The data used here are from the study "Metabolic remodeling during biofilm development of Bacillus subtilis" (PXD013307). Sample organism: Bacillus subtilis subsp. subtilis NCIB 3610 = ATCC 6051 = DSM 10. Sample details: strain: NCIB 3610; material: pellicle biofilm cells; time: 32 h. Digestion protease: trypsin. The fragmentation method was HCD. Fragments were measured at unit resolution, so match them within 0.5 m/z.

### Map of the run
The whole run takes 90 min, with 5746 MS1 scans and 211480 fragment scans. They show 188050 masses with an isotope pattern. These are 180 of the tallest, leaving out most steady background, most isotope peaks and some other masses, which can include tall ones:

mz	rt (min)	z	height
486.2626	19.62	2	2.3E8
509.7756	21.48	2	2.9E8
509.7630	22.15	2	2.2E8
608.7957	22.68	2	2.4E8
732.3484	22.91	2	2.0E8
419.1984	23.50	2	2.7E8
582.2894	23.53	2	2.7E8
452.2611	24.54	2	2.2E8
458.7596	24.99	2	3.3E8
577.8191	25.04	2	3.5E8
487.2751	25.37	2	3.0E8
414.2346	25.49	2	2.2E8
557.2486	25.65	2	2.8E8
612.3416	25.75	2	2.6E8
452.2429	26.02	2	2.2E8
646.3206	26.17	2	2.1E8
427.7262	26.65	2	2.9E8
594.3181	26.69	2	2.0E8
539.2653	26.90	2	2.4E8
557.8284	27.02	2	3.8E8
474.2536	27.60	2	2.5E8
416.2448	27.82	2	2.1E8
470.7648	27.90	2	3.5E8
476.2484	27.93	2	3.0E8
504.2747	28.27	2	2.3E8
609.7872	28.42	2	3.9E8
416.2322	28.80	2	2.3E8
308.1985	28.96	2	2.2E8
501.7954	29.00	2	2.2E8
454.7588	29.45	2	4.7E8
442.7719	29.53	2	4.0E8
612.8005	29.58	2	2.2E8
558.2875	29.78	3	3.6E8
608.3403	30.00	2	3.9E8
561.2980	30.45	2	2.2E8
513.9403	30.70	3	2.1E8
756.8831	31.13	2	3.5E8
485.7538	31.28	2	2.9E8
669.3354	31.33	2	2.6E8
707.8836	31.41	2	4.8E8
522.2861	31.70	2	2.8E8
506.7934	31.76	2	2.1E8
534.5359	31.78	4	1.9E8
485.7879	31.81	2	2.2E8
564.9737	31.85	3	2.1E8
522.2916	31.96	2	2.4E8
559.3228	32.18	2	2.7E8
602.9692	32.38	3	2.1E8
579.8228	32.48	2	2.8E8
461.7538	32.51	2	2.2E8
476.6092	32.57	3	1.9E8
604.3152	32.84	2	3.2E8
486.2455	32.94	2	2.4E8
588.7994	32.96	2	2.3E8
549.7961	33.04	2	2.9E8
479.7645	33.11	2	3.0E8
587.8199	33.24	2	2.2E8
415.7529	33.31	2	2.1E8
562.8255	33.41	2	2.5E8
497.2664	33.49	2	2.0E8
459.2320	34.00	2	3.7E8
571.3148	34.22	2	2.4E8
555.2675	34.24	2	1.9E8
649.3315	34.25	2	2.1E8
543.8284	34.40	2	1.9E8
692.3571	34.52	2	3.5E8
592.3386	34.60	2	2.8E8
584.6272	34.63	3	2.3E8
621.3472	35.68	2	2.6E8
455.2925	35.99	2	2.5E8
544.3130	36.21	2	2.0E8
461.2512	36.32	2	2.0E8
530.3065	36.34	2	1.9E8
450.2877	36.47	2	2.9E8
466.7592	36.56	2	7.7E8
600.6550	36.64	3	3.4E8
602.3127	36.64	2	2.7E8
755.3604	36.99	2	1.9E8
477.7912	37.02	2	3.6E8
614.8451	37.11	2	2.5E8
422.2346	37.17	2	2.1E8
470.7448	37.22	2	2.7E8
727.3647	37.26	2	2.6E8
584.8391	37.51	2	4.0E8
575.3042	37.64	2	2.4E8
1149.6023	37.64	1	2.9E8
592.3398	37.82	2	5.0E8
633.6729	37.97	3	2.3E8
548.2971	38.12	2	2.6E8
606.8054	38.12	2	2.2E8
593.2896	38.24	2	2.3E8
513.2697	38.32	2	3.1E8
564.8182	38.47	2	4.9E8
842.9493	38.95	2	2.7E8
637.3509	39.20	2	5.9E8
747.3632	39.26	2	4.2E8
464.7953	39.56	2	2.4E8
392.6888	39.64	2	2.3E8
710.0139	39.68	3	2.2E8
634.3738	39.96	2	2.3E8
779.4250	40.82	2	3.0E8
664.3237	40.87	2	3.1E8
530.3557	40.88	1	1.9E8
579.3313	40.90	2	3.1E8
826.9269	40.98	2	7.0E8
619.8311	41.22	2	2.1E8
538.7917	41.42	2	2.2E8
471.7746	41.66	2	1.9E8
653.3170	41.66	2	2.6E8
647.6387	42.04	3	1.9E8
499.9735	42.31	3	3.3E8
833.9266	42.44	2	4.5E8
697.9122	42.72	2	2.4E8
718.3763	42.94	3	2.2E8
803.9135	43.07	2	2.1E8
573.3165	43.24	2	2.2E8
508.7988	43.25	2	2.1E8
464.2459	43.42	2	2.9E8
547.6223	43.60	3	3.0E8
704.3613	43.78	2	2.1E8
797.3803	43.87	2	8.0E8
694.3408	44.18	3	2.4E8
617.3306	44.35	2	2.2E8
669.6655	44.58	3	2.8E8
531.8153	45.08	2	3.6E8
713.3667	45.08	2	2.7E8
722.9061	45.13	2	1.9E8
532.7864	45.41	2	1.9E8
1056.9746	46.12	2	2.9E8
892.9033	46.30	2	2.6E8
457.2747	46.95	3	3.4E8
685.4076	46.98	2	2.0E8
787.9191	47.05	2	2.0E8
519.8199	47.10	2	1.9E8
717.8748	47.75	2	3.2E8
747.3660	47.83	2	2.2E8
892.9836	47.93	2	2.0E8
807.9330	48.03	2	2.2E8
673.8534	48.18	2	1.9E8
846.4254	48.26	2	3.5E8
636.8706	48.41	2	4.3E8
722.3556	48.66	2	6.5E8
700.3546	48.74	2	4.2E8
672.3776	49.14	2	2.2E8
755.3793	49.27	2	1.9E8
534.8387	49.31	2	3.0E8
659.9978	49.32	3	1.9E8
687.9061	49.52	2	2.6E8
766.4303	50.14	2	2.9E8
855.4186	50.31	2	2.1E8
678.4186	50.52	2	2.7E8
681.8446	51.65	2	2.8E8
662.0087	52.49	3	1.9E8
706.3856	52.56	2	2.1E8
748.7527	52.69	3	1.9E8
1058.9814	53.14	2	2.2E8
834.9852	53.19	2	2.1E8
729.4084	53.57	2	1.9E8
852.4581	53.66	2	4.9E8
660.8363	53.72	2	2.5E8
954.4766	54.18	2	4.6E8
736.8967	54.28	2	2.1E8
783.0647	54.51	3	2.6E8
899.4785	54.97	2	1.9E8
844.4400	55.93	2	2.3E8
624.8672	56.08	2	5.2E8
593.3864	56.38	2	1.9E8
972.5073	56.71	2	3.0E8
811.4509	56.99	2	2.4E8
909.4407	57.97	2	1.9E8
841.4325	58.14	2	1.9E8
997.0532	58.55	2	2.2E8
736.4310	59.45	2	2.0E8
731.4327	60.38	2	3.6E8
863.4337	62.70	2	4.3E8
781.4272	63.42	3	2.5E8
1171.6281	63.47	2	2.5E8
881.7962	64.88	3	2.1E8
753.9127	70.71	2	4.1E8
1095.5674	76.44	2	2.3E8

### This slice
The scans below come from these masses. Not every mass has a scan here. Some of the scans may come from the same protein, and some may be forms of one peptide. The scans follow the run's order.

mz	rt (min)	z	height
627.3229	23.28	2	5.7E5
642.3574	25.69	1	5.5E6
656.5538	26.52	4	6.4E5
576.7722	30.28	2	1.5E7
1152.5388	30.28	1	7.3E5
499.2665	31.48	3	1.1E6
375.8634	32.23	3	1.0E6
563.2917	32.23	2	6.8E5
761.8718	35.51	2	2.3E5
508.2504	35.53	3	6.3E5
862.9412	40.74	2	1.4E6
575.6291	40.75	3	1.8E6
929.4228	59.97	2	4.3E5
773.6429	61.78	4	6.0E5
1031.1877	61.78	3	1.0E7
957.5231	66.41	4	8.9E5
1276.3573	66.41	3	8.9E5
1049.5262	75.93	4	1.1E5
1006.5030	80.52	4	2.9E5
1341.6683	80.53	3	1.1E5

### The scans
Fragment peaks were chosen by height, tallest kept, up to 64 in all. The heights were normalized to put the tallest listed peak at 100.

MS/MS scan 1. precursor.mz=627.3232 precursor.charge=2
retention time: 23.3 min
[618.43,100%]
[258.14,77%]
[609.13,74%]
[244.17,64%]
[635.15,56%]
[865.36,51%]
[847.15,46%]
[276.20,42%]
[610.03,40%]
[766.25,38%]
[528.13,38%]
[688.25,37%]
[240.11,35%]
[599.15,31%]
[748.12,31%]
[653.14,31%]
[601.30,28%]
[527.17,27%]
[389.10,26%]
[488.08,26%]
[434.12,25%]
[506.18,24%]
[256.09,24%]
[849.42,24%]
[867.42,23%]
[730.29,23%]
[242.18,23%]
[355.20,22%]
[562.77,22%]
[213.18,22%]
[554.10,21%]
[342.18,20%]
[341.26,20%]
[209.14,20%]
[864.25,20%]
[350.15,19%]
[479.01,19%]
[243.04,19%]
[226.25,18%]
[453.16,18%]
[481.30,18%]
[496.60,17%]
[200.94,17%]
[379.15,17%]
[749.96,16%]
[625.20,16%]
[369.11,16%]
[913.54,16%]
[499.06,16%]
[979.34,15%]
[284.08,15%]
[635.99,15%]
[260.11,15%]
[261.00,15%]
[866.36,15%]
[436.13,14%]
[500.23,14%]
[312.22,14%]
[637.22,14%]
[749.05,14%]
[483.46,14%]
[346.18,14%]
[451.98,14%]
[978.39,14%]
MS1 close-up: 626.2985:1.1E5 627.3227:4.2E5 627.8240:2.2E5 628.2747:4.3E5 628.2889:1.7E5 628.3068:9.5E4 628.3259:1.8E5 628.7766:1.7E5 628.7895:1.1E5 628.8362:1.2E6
Interpreted peaks:
m/z 276.20: y2+
m/z 389.10: y3+
m/z 601.30: y5+
m/z 730.29: y6+
m/z 867.42: y7+
m/z 527.17: y9++
m/z 562.77: y10++
m/z 200.94: b2+
m/z 258.14: b3+
m/z 653.14: b6+
m/z 766.25: b7+
m/z 865.36: b8+
m/z 978.39: b9+
m/z 849.42: y7-H2O+
m/z 240.11: b3-H2O+
m/z 369.11: b4-H2O+
m/z 506.18: b5-H2O+
m/z 635.15: b6-H2O+
m/z 625.20: a6+
m/z 618.43: p-H2O++
m/z 635.99: b6-H2O+ 13C
m/z 866.36: b8+ 13C
Possible peptides: {"EAGEHEIVIEK": "high, 99%"}
Protein: IMPACT family member YvyE (yvyE, P32437)

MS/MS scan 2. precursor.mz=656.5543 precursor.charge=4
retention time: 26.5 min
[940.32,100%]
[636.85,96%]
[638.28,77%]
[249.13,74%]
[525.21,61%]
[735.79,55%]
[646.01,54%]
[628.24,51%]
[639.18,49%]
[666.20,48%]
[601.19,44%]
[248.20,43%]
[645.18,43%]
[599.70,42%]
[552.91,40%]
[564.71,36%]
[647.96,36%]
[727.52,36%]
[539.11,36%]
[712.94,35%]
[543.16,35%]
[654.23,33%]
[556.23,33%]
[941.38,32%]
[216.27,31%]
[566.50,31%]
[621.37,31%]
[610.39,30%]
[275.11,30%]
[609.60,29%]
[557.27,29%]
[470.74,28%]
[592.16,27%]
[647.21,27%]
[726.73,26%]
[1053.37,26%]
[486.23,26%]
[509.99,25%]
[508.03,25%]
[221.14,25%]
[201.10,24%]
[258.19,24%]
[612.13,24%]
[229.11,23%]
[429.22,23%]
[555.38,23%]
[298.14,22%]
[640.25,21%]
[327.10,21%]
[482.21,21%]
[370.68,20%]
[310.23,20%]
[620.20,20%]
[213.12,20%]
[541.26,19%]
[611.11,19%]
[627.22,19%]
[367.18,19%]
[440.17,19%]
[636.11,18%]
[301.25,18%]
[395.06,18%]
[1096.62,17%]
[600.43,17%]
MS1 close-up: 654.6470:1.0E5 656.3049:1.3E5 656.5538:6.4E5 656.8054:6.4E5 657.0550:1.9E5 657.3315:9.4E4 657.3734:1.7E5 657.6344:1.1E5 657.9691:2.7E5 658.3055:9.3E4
Interpreted peaks:
m/z 275.11: y2+
m/z 525.21: y4+
m/z 940.32: y8+
m/z 470.74: y8++
m/z 1053.37: y9+
m/z 654.23: b11++
m/z 735.79: b12++
m/z 620.20: b5-NH3+
m/z 726.73: b12-H2O++
m/z 941.38: y8+ 13C
Possible peptides: {"QHWNATHNC(cam)SAYVIGENDHIQK picked at isotope +1": "fairly high, 90%"}
Protein: IMPACT family member YvyE (yvyE, P32437)

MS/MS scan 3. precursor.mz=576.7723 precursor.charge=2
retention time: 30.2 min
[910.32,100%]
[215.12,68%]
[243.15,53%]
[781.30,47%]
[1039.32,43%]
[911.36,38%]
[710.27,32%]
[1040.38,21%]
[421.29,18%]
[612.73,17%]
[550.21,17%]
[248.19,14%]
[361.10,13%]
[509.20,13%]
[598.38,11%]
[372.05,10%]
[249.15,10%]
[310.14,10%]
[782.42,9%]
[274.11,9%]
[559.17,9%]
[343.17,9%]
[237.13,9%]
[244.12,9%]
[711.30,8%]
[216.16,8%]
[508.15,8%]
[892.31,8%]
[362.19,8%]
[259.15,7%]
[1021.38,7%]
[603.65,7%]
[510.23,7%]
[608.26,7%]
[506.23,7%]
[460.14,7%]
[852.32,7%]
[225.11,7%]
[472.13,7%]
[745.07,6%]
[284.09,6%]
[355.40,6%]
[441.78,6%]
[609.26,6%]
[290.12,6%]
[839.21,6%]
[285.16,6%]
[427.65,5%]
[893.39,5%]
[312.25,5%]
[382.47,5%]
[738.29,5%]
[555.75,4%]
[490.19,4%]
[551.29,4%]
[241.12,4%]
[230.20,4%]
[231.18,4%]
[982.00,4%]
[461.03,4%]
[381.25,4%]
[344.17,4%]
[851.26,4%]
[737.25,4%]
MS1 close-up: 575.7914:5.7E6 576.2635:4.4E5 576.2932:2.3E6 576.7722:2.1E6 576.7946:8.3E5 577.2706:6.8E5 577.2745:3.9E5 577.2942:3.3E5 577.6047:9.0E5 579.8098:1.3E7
Interpreted peaks:
m/z 274.11: y2+
m/z 421.29: y3+
m/z 550.21: y4+
m/z 710.27: y5+
m/z 781.30: y6+
m/z 910.32: y7+
m/z 1039.32: y8+
m/z 243.15: b2+
m/z 372.05: b3+
m/z 892.31: y7-H2O+
m/z 1021.38: y8-H2O+
m/z 225.11: b2-H2O+
m/z 215.12: a2+
m/z 851.26: a7+
m/z 551.29: y4+ 13C
m/z 711.30: y5+ 13C
m/z 782.42: y6+ 13C
m/z 911.36: y7+ 13C
m/z 1040.38: y8+ 13C
Possible peptides: {"IEEAC(cam)EFVR": "high, 99%"}
Protein: 5'-nucleotidase YutF (yutF, O32125)

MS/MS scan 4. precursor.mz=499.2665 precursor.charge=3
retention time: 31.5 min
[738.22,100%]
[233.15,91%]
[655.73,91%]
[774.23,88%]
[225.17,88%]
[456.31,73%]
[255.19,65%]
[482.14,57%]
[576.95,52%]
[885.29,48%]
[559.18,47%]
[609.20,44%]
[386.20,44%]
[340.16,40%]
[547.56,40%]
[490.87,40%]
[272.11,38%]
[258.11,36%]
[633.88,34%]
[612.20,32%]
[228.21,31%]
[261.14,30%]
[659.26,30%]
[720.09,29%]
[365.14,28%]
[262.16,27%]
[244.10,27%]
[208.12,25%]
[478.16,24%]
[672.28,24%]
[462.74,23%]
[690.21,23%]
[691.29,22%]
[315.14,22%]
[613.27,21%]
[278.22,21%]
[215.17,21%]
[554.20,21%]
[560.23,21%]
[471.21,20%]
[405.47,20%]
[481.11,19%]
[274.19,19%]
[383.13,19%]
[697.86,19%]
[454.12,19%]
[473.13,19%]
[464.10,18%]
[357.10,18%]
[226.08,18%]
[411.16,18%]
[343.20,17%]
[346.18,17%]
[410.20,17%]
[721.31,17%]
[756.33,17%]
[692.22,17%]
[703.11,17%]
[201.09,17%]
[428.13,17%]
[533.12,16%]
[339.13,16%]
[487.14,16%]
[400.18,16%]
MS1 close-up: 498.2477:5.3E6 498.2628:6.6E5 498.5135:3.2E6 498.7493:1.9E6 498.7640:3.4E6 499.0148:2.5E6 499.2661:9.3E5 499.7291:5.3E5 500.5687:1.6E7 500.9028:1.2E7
Interpreted peaks:
m/z 559.18: y5+
m/z 672.28: y6+
m/z 405.47: y7++
m/z 462.74: y8++
m/z 612.20: y11++
m/z 655.73: y12++
m/z 274.19: b3+
m/z 547.56: y10++ or b11++
m/z 560.23: y5+ 13C
Possible peptides: {"SVSEGLNHIGVVER": "fairly high, 90%"}
Protein: IMPACT family member YvyE (yvyE, P32437)

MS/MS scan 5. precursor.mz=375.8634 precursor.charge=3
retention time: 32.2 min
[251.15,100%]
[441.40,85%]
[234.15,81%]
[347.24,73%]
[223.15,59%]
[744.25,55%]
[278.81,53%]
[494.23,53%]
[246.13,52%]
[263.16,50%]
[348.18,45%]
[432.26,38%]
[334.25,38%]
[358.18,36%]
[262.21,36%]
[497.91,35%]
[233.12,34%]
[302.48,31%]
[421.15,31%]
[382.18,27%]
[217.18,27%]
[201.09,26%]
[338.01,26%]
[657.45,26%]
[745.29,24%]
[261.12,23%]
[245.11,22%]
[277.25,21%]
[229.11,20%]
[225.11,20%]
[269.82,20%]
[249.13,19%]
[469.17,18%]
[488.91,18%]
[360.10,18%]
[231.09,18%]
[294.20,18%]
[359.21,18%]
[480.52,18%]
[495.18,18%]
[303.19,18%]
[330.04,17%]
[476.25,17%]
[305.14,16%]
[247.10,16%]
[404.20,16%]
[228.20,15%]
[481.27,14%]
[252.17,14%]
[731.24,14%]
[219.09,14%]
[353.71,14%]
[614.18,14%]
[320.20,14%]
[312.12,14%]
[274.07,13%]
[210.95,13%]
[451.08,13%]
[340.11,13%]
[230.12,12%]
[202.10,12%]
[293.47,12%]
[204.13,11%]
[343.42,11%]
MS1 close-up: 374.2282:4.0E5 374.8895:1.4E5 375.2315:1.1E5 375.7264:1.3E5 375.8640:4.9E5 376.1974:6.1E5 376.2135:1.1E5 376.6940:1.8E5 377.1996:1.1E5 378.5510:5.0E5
Interpreted peaks:
m/z 246.13: y2+
m/z 347.24: y3+
m/z 494.23: y4+
m/z 744.25: y6+
m/z 441.40: y7++
m/z 497.91: y8++
m/z 245.11: b2+
m/z 382.18: b3+
m/z 469.17: b4+
m/z 229.11: y2-NH3+
m/z 495.18: y4+ 13C
m/z 745.29: y6+ 13C
Possible peptides: {"MLHSYFTVK": "high, 99%"}
Protein: IMPACT family member YvyE (yvyE, P32437)

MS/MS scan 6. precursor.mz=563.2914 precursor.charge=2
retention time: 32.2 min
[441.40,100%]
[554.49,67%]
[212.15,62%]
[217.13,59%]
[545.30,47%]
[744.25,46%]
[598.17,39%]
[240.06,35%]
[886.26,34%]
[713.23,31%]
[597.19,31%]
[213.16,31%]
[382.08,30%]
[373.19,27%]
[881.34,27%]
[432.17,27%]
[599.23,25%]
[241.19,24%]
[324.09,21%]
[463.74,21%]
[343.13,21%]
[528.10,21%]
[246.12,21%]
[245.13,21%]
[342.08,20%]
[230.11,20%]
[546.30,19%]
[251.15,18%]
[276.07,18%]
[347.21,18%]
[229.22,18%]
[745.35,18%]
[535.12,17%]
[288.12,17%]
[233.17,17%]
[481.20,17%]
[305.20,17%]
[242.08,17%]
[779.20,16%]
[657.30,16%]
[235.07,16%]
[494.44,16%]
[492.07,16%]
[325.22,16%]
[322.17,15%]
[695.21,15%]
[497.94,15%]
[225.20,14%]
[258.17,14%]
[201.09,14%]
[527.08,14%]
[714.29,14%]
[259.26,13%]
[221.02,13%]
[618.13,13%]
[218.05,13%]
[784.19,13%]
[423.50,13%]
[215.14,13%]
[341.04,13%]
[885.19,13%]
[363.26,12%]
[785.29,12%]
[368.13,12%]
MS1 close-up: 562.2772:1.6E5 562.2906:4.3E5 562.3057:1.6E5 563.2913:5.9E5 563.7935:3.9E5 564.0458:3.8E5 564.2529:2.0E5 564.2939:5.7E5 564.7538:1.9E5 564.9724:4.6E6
The same neutral mass as scan 5, in a different charge state and at about the same time. Recurring here: scan 5's b2+, b3+, y2+, y3+, y6+ and y7++.
Interpreted peaks:
m/z 246.12: y2+
m/z 347.21: y3+
m/z 657.30: y5+
m/z 744.25: y6+
m/z 881.34: y7+
m/z 441.40: y7++
m/z 245.13: b2+
m/z 382.08: b3+
m/z 779.20: b6+
m/z 217.13: a2+
m/z 554.49: p-H2O++
m/z 745.35: y6+ 13C
Possible peptides: {"MLHSYFTVK": "high, 99%"}
Protein: IMPACT family member YvyE (yvyE, P32437)

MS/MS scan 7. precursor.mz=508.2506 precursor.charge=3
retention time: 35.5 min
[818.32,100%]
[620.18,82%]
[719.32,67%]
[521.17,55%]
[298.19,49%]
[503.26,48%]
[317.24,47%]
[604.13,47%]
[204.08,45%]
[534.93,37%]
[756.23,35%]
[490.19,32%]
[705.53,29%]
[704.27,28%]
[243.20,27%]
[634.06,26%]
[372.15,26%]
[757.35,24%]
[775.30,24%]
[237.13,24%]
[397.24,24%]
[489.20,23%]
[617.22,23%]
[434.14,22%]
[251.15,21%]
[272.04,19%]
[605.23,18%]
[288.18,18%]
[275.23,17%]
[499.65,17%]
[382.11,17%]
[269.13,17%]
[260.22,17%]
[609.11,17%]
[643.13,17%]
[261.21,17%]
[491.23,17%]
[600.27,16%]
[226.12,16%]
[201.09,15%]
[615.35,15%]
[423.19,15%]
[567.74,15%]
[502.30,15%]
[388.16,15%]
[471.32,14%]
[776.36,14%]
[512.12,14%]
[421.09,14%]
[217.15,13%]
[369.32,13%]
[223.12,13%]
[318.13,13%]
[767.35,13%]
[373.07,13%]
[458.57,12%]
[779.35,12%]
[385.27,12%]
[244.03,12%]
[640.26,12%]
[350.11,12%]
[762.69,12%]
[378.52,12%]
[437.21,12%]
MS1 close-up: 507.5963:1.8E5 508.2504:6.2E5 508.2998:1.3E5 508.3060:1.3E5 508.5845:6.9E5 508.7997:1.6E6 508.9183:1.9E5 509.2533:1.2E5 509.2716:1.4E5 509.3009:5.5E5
Interpreted peaks:
m/z 204.08: y2+
m/z 317.24: y3+
m/z 503.26: y4+
m/z 767.35: y6+
m/z 521.17: y9++
m/z 705.53: y12++
m/z 382.11: b3+
m/z 756.23: b7+
m/z 217.15: a2+
m/z 604.13: y5+ or b10++
Possible peptides: {"IMHTSADYTWLGK": "high, 99%"}
Protein: IMPACT family member YvyE (yvyE, P32437)

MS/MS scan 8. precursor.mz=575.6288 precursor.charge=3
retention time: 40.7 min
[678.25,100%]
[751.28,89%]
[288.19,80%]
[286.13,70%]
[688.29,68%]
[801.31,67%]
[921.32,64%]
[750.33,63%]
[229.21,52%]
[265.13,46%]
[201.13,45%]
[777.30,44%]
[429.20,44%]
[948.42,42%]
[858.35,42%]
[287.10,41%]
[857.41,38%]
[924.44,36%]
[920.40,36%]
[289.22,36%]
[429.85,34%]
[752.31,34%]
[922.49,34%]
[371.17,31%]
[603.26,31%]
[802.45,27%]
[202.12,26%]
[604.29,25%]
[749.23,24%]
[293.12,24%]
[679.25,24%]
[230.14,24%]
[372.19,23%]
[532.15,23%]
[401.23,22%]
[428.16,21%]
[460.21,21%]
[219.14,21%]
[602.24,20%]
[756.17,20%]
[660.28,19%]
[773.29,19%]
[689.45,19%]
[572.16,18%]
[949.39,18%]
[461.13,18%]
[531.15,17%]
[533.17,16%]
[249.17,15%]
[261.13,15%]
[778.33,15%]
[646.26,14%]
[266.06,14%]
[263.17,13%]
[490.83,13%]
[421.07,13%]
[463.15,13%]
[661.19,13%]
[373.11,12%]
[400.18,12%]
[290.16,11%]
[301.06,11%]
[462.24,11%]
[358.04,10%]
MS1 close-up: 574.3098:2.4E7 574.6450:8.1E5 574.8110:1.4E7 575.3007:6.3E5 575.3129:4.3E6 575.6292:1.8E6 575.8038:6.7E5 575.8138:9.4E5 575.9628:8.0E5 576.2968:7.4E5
Interpreted peaks:
m/z 463.15: y4+
m/z 678.25: y6+
m/z 777.30: y7+
m/z 924.44: y8+
m/z 428.16: b4+
m/z 263.17: b5++
m/z 688.29: b6+
m/z 801.31: b7+
m/z 401.23: b7++
m/z 948.42: b8+
m/z 301.06: a3+
m/z 400.18: a4+
m/z 660.28: y6-H2O+ or a6+
m/z 679.25: y6+ 13C
m/z 689.45: b6+ 13C
m/z 778.33: y7+ 13C
m/z 802.45: b7+ 13C
m/z 949.39: b8+ 13C
Possible peptides: {"DRGVPYLFVTNNSSR": "high, 99%"}
Protein: 5'-nucleotidase YutF (yutF, O32125)

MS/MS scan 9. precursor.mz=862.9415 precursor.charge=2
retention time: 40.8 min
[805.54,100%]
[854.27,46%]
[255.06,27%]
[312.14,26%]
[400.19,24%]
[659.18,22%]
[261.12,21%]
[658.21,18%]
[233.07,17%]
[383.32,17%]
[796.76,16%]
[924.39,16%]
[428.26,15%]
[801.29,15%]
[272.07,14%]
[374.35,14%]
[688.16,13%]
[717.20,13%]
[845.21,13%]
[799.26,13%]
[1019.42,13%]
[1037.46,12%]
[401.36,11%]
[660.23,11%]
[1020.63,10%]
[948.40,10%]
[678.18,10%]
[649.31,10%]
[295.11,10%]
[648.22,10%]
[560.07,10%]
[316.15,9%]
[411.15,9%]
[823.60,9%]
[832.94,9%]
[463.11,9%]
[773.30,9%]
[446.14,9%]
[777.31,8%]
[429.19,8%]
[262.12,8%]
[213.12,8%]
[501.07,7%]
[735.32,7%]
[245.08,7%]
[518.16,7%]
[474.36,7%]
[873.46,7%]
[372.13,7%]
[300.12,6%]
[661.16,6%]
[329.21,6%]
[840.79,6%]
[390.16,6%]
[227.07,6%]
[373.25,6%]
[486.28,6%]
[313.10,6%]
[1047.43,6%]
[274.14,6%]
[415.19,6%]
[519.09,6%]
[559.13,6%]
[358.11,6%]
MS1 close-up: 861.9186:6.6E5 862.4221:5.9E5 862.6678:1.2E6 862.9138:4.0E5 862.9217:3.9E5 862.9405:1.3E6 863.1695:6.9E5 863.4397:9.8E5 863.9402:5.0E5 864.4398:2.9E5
The same neutral mass as scan 8, at another charge and at about the same time. Shared peaks include scan 8's b4+, b6+, b7+, b8+, y4+, y6+, y7+ and y8+.
Interpreted peaks:
m/z 262.12: y2+
m/z 463.11: y4+
m/z 678.18: y6+
m/z 777.31: y7+
m/z 924.39: y8+
m/z 1037.46: y9+
m/z 649.31: y11++
m/z 805.54: y14++
m/z 272.07: b2+
m/z 329.21: b3+
m/z 428.26: b4+
m/z 688.16: b6+
m/z 801.29: b7+
m/z 948.40: b8+
m/z 1047.43: b9+
m/z 245.08: y2-NH3+
m/z 446.14: y4-NH3+
m/z 559.13: y5-H2O+
m/z 255.06: b2-NH3+
m/z 312.14: b3-NH3+
m/z 411.15: b4-NH3+
m/z 400.19: a4+
m/z 854.27: p-H2O++
Possible peptides: {"DRGVPYLFVTNNSSR": "high, 99%"}
Protein: 5'-nucleotidase YutF (yutF, O32125)

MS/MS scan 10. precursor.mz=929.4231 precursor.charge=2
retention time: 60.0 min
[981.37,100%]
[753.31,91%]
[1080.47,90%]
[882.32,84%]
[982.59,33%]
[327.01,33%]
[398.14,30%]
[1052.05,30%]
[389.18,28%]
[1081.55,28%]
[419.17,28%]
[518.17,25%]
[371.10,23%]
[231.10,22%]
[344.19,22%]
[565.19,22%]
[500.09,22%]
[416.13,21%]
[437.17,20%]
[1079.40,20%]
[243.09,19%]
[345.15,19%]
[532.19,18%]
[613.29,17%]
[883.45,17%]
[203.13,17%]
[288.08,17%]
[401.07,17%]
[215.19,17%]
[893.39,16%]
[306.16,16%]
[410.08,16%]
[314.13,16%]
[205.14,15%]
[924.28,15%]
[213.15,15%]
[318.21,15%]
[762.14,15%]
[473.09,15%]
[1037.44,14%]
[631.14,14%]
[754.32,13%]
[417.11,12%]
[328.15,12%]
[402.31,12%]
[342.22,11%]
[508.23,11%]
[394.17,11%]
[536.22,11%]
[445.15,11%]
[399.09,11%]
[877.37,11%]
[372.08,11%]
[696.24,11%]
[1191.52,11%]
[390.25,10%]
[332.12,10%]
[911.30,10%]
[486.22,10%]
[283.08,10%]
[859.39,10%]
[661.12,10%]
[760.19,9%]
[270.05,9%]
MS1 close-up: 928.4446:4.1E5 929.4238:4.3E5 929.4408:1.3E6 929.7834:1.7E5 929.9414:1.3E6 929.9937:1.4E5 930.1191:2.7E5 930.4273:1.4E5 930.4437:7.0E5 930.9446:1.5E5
Interpreted peaks:
m/z 318.21: y3+
m/z 419.17: y4+
m/z 532.19: y5+
m/z 893.39: y8+
m/z 231.10: b2+
m/z 416.13: b4+
m/z 1191.52: y10-NH3+
m/z 327.01: b3-H2O+
m/z 398.14: b4-H2O+
m/z 203.13: a2+
m/z 1079.40: y9+ or b9-NH3+
Possible peptides: {"ETNAFSEWMTELTNGK": "high, 99%"}
Protein: IMPACT family member YvyE (yvyE, P32437)

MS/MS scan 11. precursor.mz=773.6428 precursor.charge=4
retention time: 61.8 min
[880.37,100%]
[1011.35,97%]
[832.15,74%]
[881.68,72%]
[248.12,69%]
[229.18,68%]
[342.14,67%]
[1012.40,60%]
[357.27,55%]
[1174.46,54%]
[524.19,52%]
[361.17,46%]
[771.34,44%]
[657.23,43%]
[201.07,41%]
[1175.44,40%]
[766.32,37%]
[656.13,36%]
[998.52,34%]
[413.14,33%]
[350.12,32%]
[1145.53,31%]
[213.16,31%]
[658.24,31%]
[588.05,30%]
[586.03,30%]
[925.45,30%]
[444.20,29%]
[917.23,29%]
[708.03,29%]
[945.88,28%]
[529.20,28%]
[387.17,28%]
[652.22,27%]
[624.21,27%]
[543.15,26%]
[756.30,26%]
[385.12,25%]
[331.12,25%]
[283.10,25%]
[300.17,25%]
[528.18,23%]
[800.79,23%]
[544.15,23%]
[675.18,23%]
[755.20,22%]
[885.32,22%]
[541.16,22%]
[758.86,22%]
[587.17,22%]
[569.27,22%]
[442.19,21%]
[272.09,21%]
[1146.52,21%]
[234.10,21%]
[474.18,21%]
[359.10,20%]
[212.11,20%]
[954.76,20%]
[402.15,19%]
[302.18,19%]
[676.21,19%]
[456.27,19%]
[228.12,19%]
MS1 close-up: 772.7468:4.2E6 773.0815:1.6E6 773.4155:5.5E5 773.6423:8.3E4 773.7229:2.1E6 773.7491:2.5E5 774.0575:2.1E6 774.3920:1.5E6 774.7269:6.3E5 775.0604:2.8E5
Interpreted peaks:
m/z 474.18: y4+
m/z 708.03: y13++
m/z 758.86: y14++
m/z 832.15: y15++
m/z 881.68: y16++
m/z 588.05: y16+++
m/z 945.88: y17++
m/z 213.16: b2+
m/z 300.17: b3+
m/z 675.18: b6+
m/z 385.12: y3-H2O+
m/z 456.27: y4-H2O+
m/z 569.27: y5-H2O+
m/z 272.09: a3+
Possible peptides: {"LVSFDIPATEEQVFTTSMATAQHIAQQK": "fairly high, 90%"}
Protein: 5'-nucleotidase YutF (yutF, O32125)

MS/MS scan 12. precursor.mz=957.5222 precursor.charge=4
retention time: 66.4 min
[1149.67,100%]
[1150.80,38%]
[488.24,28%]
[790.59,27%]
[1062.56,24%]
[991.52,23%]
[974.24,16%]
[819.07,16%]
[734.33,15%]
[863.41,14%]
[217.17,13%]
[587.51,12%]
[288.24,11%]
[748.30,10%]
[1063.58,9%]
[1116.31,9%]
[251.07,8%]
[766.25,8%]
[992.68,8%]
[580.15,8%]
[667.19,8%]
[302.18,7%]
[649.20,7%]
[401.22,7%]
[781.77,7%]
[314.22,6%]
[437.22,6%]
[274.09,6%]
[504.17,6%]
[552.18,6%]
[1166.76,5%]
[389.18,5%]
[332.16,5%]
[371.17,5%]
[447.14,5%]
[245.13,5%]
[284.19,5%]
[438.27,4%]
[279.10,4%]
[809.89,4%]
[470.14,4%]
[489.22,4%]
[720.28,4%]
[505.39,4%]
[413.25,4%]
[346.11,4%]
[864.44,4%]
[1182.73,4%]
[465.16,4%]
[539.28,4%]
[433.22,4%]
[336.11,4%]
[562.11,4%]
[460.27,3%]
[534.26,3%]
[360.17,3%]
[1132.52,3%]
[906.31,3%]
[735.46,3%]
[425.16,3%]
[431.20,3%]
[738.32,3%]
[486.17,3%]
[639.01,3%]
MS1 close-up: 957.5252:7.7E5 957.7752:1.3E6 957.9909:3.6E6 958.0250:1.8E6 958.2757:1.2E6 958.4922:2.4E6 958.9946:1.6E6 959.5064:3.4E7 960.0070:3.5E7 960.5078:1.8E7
Interpreted peaks:
m/z 991.52: y8+
m/z 1149.67: y33+++
m/z 284.19: b3+
m/z 552.18: b6+
m/z 288.24: y2-H2O+
m/z 360.17: y3-NH3+
m/z 488.24: y4-NH3+
m/z 748.30: y6-NH3+
m/z 534.26: b6-H2O+
m/z 819.07: b18-H2O++
m/z 489.22: y4-NH3+ 13C
m/z 992.68: y8+ 13C
Possible peptides: {"GLLPGNGSLTSVLTVSTGVQPVFIGKPESIIMEQAMR": "medium, 80%"}
Protein: 5'-nucleotidase YutF (yutF, O32125), if the peptide is right

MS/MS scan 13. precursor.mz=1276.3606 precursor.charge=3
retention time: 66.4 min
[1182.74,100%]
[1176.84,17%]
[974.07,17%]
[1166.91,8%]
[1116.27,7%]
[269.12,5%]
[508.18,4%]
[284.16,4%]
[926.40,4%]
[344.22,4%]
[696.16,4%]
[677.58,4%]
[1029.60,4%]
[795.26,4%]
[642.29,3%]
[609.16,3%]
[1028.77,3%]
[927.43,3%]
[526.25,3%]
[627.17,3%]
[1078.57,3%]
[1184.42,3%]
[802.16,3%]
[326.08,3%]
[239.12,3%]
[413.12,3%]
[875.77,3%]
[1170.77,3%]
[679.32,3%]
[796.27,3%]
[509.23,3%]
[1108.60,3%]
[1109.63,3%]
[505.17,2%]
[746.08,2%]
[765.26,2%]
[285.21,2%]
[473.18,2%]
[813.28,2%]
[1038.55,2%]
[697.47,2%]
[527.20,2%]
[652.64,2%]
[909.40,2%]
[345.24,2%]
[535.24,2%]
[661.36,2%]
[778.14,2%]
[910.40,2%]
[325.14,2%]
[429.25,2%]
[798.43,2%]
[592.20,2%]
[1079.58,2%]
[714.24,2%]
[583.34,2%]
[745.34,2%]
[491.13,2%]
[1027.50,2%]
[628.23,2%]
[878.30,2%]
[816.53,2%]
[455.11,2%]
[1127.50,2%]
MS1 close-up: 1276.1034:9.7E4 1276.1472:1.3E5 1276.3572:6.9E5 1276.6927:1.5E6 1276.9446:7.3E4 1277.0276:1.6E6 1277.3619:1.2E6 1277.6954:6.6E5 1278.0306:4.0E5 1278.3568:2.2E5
Interpreted peaks:
m/z 505.17: y4+
m/z 765.26: y6+
m/z 284.16: b3+
m/z 609.16: b7+
m/z 696.16: b8+
m/z 679.32: b8-NH3+
Possible peptides: {"GLLPGNGSLTSVLTVSTGVQPVFIGKPESIIMEQAMR": "fairly high, 90%"}
Protein: 5'-nucleotidase YutF (yutF, O32125)

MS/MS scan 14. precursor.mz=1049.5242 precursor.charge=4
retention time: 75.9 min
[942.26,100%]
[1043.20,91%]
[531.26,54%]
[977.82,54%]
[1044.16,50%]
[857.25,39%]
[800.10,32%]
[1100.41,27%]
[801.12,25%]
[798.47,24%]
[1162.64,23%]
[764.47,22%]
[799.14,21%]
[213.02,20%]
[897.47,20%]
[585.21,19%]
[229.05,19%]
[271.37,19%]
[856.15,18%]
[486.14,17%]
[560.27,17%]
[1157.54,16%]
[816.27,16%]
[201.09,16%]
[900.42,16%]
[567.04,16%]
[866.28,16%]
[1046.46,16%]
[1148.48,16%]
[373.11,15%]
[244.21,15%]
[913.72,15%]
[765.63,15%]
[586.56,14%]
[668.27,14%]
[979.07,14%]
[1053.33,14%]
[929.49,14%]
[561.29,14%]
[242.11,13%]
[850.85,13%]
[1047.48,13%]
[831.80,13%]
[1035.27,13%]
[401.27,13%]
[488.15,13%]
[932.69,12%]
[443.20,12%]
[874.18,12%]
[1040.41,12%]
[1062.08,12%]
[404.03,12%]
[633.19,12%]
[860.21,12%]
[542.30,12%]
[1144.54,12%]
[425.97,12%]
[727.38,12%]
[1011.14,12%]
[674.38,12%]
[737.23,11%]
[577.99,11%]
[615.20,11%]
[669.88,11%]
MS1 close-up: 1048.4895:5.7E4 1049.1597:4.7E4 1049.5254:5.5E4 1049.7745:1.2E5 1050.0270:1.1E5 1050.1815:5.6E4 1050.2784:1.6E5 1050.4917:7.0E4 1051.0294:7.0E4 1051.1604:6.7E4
Interpreted peaks:
m/z 404.03: y3+
m/z 560.27: y5+
m/z 798.47: y7+
m/z 897.47: y8+
m/z 764.47: y14++
m/z 800.10: y15++
m/z 857.25: y16++
m/z 977.82: y19++
m/z 1043.20: y20++
m/z 213.02: b2+
m/z 486.14: b5+
m/z 585.21: b6+
m/z 542.30: y5-H2O+
m/z 242.11: a3+
m/z 942.26: y18++ or b18++
Possible peptides: {"VLGTDVSETLM(ox)VGDNYATDIMAGINAGMDTLLVHTGVTKR": "fairly high, 85%"}
Protein: 5'-nucleotidase YutF (yutF, O32125)

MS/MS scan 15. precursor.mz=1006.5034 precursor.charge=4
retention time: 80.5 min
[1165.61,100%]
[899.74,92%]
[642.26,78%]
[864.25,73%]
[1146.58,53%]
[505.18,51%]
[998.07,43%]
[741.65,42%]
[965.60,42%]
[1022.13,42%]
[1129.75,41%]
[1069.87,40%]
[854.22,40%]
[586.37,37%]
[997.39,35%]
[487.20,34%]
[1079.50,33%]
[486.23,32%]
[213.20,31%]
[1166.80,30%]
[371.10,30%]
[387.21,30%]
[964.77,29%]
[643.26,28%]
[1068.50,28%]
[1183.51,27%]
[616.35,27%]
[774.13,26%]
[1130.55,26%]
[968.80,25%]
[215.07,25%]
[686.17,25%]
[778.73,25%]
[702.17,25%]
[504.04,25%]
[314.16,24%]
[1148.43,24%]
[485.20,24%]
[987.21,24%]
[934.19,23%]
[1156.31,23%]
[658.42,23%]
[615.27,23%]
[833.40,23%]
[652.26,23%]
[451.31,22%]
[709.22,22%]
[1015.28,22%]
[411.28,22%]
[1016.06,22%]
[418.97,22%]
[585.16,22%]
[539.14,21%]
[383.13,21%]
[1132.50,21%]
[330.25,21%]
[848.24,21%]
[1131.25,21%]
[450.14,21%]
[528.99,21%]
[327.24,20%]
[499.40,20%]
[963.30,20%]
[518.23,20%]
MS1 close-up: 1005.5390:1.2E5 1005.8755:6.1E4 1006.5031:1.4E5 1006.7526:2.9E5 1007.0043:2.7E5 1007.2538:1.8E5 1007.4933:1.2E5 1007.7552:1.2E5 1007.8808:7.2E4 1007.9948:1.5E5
Relative to scan 14, the neutral mass is about 172.08 Da lighter. Recurring here: scan 14's b2+, b5+ and b6+.
Interpreted peaks:
m/z 505.18: y5+
m/z 642.26: y6+
m/z 854.22: y8+
m/z 1068.50: y10+
m/z 1183.51: y11+
m/z 899.74: y18++
m/z 964.77: y19++
m/z 1079.50: y21++
m/z 1129.75: y22++
m/z 213.20: b2+
m/z 371.10: b4+
m/z 486.23: b5+
m/z 585.16: b6+
m/z 1015.28: b10+
m/z 1146.58: b11+
m/z 387.21: y4-NH3+
m/z 643.26: y6+ 13C
Possible peptides: {"VLGTDVSETLMVGDNYATDIMAGINAGMDTLLVHTGVTK": "high, 99%"}
Protein: 5'-nucleotidase YutF (yutF, O32125)

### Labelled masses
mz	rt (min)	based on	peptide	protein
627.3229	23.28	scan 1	EAGEHEIVIEK	yvyE
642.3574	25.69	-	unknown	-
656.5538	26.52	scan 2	QHWNATHNC(cam)SAYVIGENDHIQK picked at isotope +1	yvyE
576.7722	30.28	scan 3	IEEAC(cam)EFVR	yutF
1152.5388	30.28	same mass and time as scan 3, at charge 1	IEEAC(cam)EFVR	yutF
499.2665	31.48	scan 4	SVSEGLNHIGVVER	yvyE
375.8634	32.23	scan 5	MLHSYFTVK	yvyE
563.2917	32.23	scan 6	MLHSYFTVK	yvyE
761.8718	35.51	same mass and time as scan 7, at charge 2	IMHTSADYTWLGK	yvyE
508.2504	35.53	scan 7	IMHTSADYTWLGK	yvyE
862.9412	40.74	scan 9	DRGVPYLFVTNNSSR	yutF
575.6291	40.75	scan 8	DRGVPYLFVTNNSSR	yutF
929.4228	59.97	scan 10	ETNAFSEWMTELTNGK	yvyE
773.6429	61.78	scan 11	LVSFDIPATEEQVFTTSMATAQHIAQQK	yutF
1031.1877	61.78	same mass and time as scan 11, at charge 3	LVSFDIPATEEQVFTTSMATAQHIAQQK	yutF
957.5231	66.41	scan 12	GLLPGNGSLTSVLTVSTGVQPVFIGKPESIIMEQAMR (uncertain)	yutF, if the peptide is right
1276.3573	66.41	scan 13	GLLPGNGSLTSVLTVSTGVQPVFIGKPESIIMEQAMR	yutF
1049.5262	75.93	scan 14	VLGTDVSETLM(ox)VGDNYATDIMAGINAGMDTLLVHTGVTKR	yutF
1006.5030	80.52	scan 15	VLGTDVSETLMVGDNYATDIMAGINAGMDTLLVHTGVTK	yutF
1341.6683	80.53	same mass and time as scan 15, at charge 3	VLGTDVSETLMVGDNYATDIMAGINAGMDTLLVHTGVTK	yutF

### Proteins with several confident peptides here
- Scans 1, 2, 4, 5, 6, 7 and 10: 6 peptides of IMPACT family member YvyE (yvyE, P32437). These scans cover residues 1-20, 46-67, 119-132, 137-149 and 180-195 of its 217 residues.
- Scans 3, 8, 9, 11, 13, 14 and 15: 6 peptides of 5'-nucleotidase YutF (yutF, O32125). These scans cover residues 22-30, 34-48, 57-84 and 156-232 of its 256 residues. Scan 12 may belong here too.